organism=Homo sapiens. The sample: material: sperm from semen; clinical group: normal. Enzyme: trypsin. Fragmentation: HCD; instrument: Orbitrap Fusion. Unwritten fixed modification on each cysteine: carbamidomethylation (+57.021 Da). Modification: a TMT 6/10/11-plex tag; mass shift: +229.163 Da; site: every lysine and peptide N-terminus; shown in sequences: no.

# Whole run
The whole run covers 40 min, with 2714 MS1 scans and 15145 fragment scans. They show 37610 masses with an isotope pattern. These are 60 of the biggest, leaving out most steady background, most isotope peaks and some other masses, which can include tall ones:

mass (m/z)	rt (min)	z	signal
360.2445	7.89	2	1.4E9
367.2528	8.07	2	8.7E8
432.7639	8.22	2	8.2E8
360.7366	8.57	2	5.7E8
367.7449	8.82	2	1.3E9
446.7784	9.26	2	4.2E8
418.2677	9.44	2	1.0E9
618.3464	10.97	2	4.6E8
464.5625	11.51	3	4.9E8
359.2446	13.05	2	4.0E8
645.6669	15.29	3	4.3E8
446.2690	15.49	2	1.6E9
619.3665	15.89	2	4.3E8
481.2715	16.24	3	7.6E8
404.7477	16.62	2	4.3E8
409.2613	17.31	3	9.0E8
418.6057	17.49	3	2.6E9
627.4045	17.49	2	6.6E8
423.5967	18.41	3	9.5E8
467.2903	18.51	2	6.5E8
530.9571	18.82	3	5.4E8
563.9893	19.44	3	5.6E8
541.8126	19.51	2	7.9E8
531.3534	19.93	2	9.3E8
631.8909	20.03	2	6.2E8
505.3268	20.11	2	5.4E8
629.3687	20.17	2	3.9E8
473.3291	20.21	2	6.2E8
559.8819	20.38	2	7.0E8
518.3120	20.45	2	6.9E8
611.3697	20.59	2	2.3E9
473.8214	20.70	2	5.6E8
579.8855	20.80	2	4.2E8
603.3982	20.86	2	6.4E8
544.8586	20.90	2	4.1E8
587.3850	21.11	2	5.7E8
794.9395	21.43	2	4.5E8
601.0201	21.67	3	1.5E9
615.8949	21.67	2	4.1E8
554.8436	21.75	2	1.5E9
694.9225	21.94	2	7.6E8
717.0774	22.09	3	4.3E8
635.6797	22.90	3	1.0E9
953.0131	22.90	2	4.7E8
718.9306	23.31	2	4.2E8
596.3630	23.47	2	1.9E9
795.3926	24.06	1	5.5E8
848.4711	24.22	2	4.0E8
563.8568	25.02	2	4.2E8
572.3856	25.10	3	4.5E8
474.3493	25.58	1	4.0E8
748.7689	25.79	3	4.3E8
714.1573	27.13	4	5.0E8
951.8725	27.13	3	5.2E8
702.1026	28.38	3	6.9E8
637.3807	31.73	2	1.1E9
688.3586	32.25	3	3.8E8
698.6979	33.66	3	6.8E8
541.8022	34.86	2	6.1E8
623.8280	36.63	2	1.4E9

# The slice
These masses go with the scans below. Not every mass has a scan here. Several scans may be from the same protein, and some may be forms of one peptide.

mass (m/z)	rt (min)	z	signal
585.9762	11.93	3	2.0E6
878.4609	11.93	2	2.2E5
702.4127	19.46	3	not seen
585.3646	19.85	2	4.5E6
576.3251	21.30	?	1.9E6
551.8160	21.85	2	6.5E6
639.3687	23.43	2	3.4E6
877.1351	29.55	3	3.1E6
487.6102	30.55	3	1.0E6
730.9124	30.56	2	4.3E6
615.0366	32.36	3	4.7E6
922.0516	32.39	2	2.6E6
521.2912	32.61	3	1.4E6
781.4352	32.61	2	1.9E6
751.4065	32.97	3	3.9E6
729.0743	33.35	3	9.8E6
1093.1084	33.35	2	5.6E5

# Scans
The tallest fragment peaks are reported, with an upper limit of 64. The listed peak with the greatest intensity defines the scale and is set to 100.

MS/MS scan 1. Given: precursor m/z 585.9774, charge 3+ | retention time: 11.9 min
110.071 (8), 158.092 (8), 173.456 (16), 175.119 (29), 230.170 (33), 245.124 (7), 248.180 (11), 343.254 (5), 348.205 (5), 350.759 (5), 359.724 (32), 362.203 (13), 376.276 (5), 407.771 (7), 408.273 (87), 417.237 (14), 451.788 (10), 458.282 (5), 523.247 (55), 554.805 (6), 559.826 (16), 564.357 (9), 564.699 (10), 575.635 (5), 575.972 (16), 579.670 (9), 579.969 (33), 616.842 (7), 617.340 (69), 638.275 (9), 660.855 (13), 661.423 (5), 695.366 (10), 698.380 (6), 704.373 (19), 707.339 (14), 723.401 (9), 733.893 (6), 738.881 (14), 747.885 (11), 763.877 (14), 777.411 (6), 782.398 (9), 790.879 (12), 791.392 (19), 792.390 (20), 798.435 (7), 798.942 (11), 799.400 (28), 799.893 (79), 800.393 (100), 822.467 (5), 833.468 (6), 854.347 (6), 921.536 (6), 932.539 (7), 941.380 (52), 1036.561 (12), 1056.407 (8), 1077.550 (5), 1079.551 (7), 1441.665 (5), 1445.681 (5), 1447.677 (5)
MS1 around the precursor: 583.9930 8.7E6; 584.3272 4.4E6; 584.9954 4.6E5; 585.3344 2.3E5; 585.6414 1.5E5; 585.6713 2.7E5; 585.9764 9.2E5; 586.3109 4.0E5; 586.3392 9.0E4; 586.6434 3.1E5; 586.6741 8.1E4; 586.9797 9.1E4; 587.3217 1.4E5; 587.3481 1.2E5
Peptide call: LKDSSEDSSSSR
Confidence: high
From: Protein PROCA1 (PROCA1, Q8NCQ7)
Peak identities: 158.092 [y1-NH3], 175.119 [y1], 230.170 [intact tag], 245.124 [y2-NH3], 343.254 [b1], 350.759 [b2(2+)], 408.273 [b3(2+)], 451.788 [b4(2+)], 523.247 [y5], 559.826 [b6(2+)], 579.969 [prec-H2O(3+)], 617.340 [b7(2+)], 638.275 [y6], 660.855 [b8(2+)], 695.366 [b9-H2O(2+)], 704.373 [b9(2+)], 707.339 [y11(2+)], 738.881 [b10-H2O(2+)], 747.885 [b10(2+)], 782.398 [b11-H2O(2+)], 854.347 [y8], 941.380 [y9], 1056.407 [y10]

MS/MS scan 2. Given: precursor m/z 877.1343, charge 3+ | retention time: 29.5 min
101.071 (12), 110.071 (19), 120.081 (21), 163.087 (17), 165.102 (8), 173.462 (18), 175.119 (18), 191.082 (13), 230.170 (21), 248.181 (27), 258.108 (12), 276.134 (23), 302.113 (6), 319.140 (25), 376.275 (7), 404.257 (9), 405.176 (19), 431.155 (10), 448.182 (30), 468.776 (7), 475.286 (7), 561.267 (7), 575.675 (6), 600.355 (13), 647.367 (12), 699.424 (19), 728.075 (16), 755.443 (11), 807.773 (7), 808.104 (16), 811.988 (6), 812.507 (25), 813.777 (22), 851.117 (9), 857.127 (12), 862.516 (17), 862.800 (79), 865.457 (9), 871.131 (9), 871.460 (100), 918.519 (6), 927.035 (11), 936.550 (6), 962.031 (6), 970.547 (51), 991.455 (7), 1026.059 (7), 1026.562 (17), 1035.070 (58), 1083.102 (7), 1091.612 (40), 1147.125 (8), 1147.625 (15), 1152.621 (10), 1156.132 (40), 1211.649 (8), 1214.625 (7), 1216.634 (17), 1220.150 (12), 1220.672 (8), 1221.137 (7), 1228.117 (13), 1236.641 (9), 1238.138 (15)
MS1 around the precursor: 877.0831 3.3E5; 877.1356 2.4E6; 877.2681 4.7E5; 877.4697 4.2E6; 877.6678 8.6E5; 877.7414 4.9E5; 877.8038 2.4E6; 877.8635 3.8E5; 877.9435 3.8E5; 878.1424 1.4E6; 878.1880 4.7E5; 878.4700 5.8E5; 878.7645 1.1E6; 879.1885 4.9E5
Peptide call: unidentified

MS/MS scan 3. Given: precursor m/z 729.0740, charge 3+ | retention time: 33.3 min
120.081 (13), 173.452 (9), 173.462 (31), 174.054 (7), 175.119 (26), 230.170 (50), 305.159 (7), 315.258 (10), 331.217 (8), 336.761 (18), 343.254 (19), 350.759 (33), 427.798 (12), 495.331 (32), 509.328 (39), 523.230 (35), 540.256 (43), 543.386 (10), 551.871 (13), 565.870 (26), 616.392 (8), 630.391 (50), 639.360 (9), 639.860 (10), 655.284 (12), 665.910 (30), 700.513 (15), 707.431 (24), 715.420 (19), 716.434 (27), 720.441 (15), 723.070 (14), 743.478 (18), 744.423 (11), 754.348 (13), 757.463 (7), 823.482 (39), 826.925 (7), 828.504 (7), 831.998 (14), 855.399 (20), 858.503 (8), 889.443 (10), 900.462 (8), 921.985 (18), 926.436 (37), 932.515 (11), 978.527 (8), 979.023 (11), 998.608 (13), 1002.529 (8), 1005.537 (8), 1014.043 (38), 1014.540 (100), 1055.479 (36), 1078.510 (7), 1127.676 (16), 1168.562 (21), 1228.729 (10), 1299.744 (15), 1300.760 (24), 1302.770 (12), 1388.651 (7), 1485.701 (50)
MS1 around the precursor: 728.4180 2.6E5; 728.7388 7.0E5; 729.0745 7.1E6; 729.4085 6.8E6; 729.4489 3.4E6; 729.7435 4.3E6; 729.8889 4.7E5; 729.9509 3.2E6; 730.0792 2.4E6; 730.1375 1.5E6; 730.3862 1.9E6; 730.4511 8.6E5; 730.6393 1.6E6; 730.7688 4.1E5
Peptide call: LKPGYLEATVDW(diox)FR
Confidence: fairly high
From: Inorganic pyrophosphatase (PPA1, Q15181)
Peak identities: 120.081 [immonium F], 175.119 [y1], 230.170 [intact tag], 305.159 [y2-NH3], 315.258 [a1], 343.254 [b1], 350.759 [b2(2+)], 427.798 [b4(2+)], 509.328 [b5(2+)], 523.230 [y3-NH3], 540.256 [y3], 565.870 [b6(2+)], 630.391 [b7(2+)], 655.284 [y4], 665.910 [b8(2+)], 700.513 [b2], 707.431 [b9-H2O(2+)], 716.434 [b9(2+)], 723.070 [prec-H2O(3+)], 754.348 [y5], 823.482 [b11(2+)], 855.399 [y6], 921.985 [y13(2+)], 926.436 [y7], 932.515 [b12(2+)], 1055.479 [y8], 1168.562 [y9], 1388.651 [y11], 1485.701 [y12]

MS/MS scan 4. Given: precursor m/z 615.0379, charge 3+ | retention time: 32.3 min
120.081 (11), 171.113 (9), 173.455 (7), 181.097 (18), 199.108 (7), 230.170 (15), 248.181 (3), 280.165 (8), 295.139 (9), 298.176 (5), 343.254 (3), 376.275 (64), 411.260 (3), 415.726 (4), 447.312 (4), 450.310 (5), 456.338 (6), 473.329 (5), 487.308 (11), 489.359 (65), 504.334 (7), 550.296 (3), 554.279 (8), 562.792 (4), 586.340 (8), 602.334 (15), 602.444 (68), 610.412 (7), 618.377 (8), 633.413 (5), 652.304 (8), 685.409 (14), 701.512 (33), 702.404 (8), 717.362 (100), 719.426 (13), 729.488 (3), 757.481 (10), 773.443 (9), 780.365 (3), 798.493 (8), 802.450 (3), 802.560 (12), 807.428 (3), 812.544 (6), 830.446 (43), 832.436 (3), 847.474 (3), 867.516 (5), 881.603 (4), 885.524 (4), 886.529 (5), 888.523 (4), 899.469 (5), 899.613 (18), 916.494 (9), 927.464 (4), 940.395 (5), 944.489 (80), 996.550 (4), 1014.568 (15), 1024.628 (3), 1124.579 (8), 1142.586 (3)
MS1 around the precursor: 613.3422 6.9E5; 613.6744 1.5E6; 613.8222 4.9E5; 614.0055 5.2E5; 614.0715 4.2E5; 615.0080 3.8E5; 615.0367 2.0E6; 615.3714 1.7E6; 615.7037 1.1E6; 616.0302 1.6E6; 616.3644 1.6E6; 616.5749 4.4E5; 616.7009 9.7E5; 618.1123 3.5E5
Peptide call: SGLDDINPTVLLK
Confidence: high
From: Prostaglandin G/H synthase 2 (PTGS2, P35354)
Peak identities: 171.113 [int(GL)], 181.097 [int(PT-H2O)], 199.108 [int(PT)], 230.170 [intact tag], 280.165 [int(PTV-H2O)], 298.176 [int(PTV)], 376.275 [y1], 411.260 [int(PTVL)], 450.310 [y6(2+)], 487.308 [b3], 489.359 [y2], 602.334 [b4], 602.444 [y3], 701.512 [y4], 717.362 [b5], 802.450 [a6], 802.560 [y5], 830.446 [b6], 881.603 [y6-H2O], 899.613 [y6], 916.494 [a7], 927.464 [b7-NH3], 944.489 [b7], 1124.579 [b9-H2O], 1142.586 [b9]

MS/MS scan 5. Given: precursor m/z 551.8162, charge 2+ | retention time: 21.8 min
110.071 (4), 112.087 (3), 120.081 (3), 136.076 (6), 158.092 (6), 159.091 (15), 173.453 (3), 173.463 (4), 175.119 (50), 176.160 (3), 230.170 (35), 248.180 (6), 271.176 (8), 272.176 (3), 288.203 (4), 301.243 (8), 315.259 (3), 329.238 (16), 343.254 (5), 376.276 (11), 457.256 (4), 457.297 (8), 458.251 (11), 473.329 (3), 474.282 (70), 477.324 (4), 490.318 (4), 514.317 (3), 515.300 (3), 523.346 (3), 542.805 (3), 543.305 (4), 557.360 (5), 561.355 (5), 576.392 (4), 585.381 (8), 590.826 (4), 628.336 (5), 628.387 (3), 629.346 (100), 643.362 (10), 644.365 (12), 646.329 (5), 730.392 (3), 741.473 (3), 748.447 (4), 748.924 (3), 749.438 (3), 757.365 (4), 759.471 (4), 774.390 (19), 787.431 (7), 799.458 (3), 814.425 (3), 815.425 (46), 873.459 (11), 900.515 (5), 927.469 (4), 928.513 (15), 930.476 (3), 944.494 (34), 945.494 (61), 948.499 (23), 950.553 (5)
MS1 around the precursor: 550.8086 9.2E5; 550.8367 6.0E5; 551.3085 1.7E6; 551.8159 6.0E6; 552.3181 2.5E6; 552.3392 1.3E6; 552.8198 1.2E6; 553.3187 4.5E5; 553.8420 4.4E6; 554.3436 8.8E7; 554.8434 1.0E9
Peptide call: VQGDWIR
Confidence: high
From: Inositol polyphosphate 5-phosphatase OCRL (OCRL, Q01968)
Peak identities: 112.087 [immonium R-NH3], 158.092 [y1-NH3], 159.091 [immonium W], 175.119 [y1], 230.170 [intact tag], 271.176 [y2-NH3], 288.203 [y2], 301.243 [a1], 329.238 [b1], 457.256 [y3-NH3], 457.297 [b2], 474.282 [y3], 514.317 [b3], 542.805 [prec-H2O(2+)], 543.305 [prec-NH3(2+)], 629.346 [b4], 646.329 [y5], 757.365 [y6-NH3], 774.390 [y6], 787.431 [a5], 815.425 [b5], 900.515 [a6], 928.513 [b6]
Probably mixed in: DGLILTSR (2+, m/z 552.34): 515.300 [b3], 628.387 [b4], 741.473 [b5], 759.471 [y7]

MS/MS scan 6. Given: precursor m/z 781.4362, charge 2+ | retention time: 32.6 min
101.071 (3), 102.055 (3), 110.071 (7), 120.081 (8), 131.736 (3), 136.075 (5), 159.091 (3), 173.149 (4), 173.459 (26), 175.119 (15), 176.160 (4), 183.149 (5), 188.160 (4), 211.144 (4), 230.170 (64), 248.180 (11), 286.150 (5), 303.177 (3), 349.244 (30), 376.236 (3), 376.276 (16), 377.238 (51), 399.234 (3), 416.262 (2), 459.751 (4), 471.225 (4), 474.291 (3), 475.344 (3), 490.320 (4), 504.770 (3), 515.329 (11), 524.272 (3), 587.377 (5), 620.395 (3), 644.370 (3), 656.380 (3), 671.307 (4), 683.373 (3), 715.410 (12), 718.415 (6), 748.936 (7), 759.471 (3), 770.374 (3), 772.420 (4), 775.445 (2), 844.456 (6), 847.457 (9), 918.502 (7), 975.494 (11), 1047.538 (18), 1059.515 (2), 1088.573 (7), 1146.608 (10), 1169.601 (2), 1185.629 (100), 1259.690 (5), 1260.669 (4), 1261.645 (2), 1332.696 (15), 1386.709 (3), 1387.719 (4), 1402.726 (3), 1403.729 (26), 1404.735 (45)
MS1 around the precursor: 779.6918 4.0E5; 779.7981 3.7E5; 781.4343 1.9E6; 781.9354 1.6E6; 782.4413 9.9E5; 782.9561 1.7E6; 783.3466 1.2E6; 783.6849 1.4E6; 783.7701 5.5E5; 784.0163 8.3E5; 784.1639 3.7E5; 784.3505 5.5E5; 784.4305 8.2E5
Peptide call: FPLMEAEVLQR
Confidence: high
From: Kelch-like protein 22 (KLHL22, Q53GT1)
Peak identities: 101.071 [immonium Q], 102.055 [immonium E], 120.081 [immonium F], 175.119 [y1], 183.149 [int(PL-CO)], 211.144 [int(PL)], 230.170 [intact tag], 286.150 [y2-NH3], 303.177 [y2], 349.244 [a1], 377.238 [b1], 399.234 [y3-NH3], 416.262 [y3], 471.225 [int(PLME)], 474.291 [b2], 515.329 [y4], 587.377 [b3], 644.370 [y5], 671.307 [int(PLMEAE)], 715.410 [y6], 718.415 [b4], 844.456 [y7], 847.457 [b5], 918.502 [b6], 975.494 [y8], 1047.538 [b7], 1088.573 [y9], 1146.608 [b8], 1185.629 [y10], 1259.690 [b9]

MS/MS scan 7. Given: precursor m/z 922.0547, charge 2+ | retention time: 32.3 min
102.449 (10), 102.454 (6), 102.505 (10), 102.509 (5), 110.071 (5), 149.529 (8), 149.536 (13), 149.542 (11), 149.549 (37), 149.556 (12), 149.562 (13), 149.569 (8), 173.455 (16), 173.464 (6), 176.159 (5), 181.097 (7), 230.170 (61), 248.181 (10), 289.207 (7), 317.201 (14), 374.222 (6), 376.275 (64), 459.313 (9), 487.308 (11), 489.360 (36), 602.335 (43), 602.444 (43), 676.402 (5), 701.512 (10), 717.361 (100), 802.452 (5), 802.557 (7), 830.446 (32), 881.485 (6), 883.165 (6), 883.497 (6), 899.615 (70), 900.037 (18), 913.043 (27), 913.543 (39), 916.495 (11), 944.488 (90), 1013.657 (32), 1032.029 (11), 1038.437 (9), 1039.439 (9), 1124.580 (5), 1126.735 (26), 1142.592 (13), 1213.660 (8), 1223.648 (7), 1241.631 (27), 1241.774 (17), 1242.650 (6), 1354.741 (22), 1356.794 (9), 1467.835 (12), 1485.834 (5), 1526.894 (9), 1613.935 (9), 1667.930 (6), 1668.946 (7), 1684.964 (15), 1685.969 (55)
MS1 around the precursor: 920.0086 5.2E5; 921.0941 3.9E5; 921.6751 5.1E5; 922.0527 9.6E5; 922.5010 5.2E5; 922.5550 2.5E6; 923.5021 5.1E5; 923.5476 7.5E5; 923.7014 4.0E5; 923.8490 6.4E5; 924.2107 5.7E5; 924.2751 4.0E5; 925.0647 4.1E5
The same neutral mass as scan 4, at another charge and at about the same time. Recurring here: scan 4's b7, b9, y1, y2, y3, y4, y5 and y6.
Peptide call: SGLDDINPTVLLK
Confidence: high
From: Prostaglandin G/H synthase 2 (PTGS2, P35354)
Peak identities: 230.170 [intact tag], 289.207 [a1], 317.201 [b1], 374.222 [b2], 376.275 [y1], 459.313 [a3], 487.308 [b3], 489.360 [y2], 602.335 [b4], 602.444 [y3], 701.512 [y4], 717.361 [b5], 802.452 [a6], 802.557 [y5], 830.446 [b6], 899.615 [y6], 913.043 [prec-H2O(2+)], 913.543 [prec-NH3(2+)], 916.495 [a7], 944.488 [b7], 1013.657 [y7], 1124.580 [b9-H2O], 1126.735 [y8], 1142.592 [b9], 1223.648 [b10-H2O], 1241.774 [y9], 1354.741 [b11], 1356.794 [y10], 1467.835 [b12], 1526.894 [y12]

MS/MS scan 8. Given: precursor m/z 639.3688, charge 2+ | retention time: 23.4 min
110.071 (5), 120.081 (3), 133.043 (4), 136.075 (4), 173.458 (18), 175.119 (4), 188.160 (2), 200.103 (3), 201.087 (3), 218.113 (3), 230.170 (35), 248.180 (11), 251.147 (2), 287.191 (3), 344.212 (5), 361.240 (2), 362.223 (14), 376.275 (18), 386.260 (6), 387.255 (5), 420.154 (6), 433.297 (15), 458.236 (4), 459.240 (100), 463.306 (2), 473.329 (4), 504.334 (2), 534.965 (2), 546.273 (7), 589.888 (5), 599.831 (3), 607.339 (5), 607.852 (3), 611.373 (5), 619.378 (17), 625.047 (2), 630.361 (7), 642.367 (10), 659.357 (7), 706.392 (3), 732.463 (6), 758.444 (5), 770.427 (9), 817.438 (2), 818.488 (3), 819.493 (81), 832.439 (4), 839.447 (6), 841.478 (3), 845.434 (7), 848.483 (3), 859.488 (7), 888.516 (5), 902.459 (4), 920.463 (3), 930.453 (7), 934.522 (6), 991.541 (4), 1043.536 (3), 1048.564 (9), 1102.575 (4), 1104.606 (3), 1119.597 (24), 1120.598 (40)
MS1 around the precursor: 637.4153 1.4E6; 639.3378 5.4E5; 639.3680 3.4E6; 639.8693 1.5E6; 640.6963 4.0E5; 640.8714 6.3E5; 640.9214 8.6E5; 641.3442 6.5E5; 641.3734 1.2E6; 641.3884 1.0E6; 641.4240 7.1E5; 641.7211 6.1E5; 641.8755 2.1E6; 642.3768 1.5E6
Peptide call: GGN(deam)SIWGK
Confidence: high
From: Peptidyl-prolyl cis-trans isomerase-like 3 (PPIL3, Q9H2H8)
Peak identities: 230.170 [intact tag], 287.191 [b1], 344.212 [b2], 376.275 [y1], 433.297 [y2], 459.240 [b3], 546.273 [b4], 619.378 [y3], 630.361 [prec-H2O(2+)], 659.357 [b5], 732.463 [y4], 817.438 [a6], 819.493 [y5], 845.434 [b6], 902.459 [b7], 934.522 [y6], 991.541 [y7]

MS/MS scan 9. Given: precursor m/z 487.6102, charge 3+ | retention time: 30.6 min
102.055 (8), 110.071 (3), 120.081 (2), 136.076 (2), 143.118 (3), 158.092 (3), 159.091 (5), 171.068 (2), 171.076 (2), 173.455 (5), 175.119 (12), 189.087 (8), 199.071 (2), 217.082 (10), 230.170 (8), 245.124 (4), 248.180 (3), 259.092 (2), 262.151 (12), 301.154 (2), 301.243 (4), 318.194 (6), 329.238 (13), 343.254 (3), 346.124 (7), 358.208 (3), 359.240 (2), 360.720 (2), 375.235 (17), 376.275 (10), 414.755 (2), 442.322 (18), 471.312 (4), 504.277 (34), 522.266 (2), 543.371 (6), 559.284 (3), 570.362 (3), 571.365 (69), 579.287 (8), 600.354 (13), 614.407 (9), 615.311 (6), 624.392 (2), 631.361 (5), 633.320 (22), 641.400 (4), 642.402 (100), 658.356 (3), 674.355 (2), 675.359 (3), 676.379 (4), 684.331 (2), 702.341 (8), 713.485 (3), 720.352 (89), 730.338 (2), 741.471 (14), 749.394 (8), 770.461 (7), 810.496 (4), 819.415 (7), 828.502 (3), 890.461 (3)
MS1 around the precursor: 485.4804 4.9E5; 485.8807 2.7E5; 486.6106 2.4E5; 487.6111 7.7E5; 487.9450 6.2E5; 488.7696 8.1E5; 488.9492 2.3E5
Peptide call: VIEAVSEELSR
Confidence: high
From: Exocyst complex component 2 (EXOC2, Q96KP1)
Peak identities: 102.055 [immonium E], 158.092 [y1-NH3], 175.119 [y1], 189.087 [int(SE-CO)], 199.071 [int(SE-H2O)], 217.082 [int(SE)], 230.170 [intact tag], 245.124 [y2-NH3], 259.092 [int(EE)], 262.151 [y2], 301.243 [a1], 329.238 [b1], 346.124 [int(SEE)], 358.208 [y3-NH3], 375.235 [y3], 442.322 [b2], 504.277 [y4], 543.371 [a3], 571.365 [b3], 614.407 [a4], 615.311 [y5-H2O], 624.392 [b4-H2O], 633.320 [y5], 642.402 [b4], 702.341 [y6-H2O], 720.352 [y6], 741.471 [b5], 810.496 [b6-H2O], 819.415 [y7], 828.502 [b6], 890.461 [y8]

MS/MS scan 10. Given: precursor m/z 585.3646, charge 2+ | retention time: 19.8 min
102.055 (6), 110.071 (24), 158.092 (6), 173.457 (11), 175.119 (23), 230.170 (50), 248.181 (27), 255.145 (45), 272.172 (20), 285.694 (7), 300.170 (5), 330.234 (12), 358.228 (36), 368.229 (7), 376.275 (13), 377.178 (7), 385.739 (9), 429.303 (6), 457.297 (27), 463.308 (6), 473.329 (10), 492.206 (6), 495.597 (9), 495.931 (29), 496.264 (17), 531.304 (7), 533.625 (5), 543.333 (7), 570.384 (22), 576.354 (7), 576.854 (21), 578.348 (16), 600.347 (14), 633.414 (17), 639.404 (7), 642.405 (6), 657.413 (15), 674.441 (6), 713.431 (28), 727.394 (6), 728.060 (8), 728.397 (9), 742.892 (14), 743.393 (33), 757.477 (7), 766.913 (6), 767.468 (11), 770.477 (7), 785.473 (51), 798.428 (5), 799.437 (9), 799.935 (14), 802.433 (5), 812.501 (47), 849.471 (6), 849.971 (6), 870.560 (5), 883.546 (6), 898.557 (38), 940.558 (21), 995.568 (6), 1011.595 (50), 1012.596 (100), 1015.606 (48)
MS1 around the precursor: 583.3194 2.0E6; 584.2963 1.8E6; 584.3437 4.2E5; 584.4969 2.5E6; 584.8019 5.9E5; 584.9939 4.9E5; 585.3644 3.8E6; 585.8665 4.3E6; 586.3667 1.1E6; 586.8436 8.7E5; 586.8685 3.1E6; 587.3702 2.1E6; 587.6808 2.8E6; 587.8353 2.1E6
Peptide call: QVISQLPR
Confidence: high
From: Inositol polyphosphate 5-phosphatase OCRL (OCRL, Q01968)
Peak identities: 158.092 [y1-NH3], 175.119 [y1], 230.170 [intact tag], 255.145 [y2-NH3], 272.172 [y2], 330.234 [a1], 358.228 [b1], 368.229 [y3-NH3], 429.303 [a2], 457.297 [b2], 570.384 [b3], 576.354 [prec-H2O(2+)], 576.854 [prec-NH3(2+)], 600.347 [y5], 639.404 [b4-H2O], 657.413 [b4], 713.431 [y6], 757.477 [a5], 767.468 [b5-H2O], 785.473 [b5], 812.501 [y7], 870.560 [a6], 898.557 [b6]

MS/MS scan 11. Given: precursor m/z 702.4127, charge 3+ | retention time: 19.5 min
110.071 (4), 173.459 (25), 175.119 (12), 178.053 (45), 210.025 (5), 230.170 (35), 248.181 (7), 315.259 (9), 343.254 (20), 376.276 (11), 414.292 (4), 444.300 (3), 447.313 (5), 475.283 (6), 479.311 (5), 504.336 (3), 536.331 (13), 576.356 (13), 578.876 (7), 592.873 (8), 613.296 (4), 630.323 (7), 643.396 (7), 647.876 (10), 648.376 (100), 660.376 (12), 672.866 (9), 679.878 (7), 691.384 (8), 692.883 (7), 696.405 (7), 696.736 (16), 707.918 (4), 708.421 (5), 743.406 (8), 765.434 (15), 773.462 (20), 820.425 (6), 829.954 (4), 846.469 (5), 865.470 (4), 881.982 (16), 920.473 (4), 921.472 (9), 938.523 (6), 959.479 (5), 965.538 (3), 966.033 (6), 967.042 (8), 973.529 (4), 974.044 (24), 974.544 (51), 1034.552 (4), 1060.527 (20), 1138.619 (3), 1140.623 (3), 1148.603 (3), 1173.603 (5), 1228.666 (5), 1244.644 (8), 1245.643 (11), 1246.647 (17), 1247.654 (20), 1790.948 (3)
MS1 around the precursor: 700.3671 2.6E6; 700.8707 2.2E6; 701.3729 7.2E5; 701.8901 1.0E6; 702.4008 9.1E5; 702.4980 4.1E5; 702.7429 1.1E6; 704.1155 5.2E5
Peptide call: LAGKENITEDEAK
Confidence: fairly high
From: BRO1 domain-containing protein BROX (BROX, Q5VW32)
Peak identities: 230.170 [intact tag], 315.259 [a1], 343.254 [b1], 376.276 [y1], 414.292 [b2], 447.313 [y2], 479.311 [b5(2+)], 536.331 [b6(2+)], 576.356 [y3], 592.873 [b7(2+)], 630.323 [y9-H2O(2+)], 643.396 [b8(2+)], 691.384 [y4], 696.405 [prec-H2O(3+)], 696.736 [prec-NH3(3+)], 707.918 [b9(2+)], 708.421 [b9(2+) isotope], 765.434 [b10(2+)], 820.425 [y5], 829.954 [b11(2+)], 846.469 [y11(2+)], 865.470 [b12(2+)], 881.982 [y12(2+)], 921.472 [y6], 1034.552 [y7], 1148.603 [y8]

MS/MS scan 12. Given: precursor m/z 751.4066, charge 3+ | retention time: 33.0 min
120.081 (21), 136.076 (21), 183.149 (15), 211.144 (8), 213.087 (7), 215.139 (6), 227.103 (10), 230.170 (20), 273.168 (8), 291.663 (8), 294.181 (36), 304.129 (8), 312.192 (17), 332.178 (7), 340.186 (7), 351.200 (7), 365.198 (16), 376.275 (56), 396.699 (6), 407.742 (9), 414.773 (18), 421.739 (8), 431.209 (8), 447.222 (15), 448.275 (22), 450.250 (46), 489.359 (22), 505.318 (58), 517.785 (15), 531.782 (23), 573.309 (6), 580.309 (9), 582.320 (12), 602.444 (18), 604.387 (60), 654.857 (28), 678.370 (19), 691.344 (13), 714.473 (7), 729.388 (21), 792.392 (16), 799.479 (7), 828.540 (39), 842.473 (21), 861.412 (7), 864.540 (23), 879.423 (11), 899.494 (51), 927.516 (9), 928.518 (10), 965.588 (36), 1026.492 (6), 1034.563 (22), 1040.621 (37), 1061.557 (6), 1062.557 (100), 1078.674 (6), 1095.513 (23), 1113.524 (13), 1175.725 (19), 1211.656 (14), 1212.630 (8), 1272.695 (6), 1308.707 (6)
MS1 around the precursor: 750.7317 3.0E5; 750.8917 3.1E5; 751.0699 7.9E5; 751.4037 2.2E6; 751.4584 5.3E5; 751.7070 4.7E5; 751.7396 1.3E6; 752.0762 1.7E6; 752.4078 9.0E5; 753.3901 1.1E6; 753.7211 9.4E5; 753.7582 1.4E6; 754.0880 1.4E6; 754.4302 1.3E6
Peptide call: GCPFTSFSVPDPELIK
Confidence: high
From: Prostaglandin G/H synthase 2 (PTGS2, P35354)
Peak identities: 120.081 [immonium F], 230.170 [intact tag], 340.186 [int(PEL)], 376.275 [y1], 414.773 [y5(2+)], 447.222 [b2], 489.359 [y2], 602.444 [y3], 691.344 [b4], 792.392 [b5], 828.540 [y5], 861.412 [b6-H2O], 879.423 [b6], 1026.492 [b7], 1040.621 [y7], 1095.513 [b8-H2O], 1113.524 [b8]

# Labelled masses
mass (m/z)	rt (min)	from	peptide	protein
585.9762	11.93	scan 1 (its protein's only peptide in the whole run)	LKDSSEDSSSSR	PROCA1 (rests on one peptide)
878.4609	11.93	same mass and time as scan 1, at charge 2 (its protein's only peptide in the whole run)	LKDSSEDSSSSR	PROCA1 (rests on one peptide)
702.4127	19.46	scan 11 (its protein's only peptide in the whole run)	LAGKENITEDEAK	BROX (rests on one peptide)
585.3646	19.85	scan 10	QVISQLPR	OCRL
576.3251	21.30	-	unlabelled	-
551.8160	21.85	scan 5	VQGDWIR	OCRL
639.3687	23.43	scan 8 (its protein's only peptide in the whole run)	GGN(deam)SIWGK	PPIL3 (rests on one peptide)
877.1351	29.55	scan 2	unlabelled	-
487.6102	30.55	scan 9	VIEAVSEELSR	EXOC2
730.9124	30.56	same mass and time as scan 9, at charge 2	VIEAVSEELSR	EXOC2
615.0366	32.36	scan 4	SGLDDINPTVLLK	PTGS2
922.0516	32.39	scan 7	SGLDDINPTVLLK	PTGS2
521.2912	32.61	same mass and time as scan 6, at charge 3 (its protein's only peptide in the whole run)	FPLMEAEVLQR	KLHL22 (rests on one peptide)
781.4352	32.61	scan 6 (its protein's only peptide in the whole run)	FPLMEAEVLQR	KLHL22 (rests on one peptide)
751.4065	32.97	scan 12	GCPFTSFSVPDPELIK	PTGS2
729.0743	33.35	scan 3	LKPGYLEATVDW(diox)FR	PPA1
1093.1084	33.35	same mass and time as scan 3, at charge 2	LKPGYLEATVDW(diox)FR	PPA1

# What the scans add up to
- Scans 4, 7 and 12: 2 peptides of Prostaglandin G/H synthase 2 (PTGS2, P35354). These scans cover residues 560-575 and 586-598 of its 604 residues.
- Scans 5 and 10: 2 peptides of Inositol polyphosphate 5-phosphatase OCRL (OCRL, Q01968). These scans cover residues 86-92 and 823-830 of its 901 residues.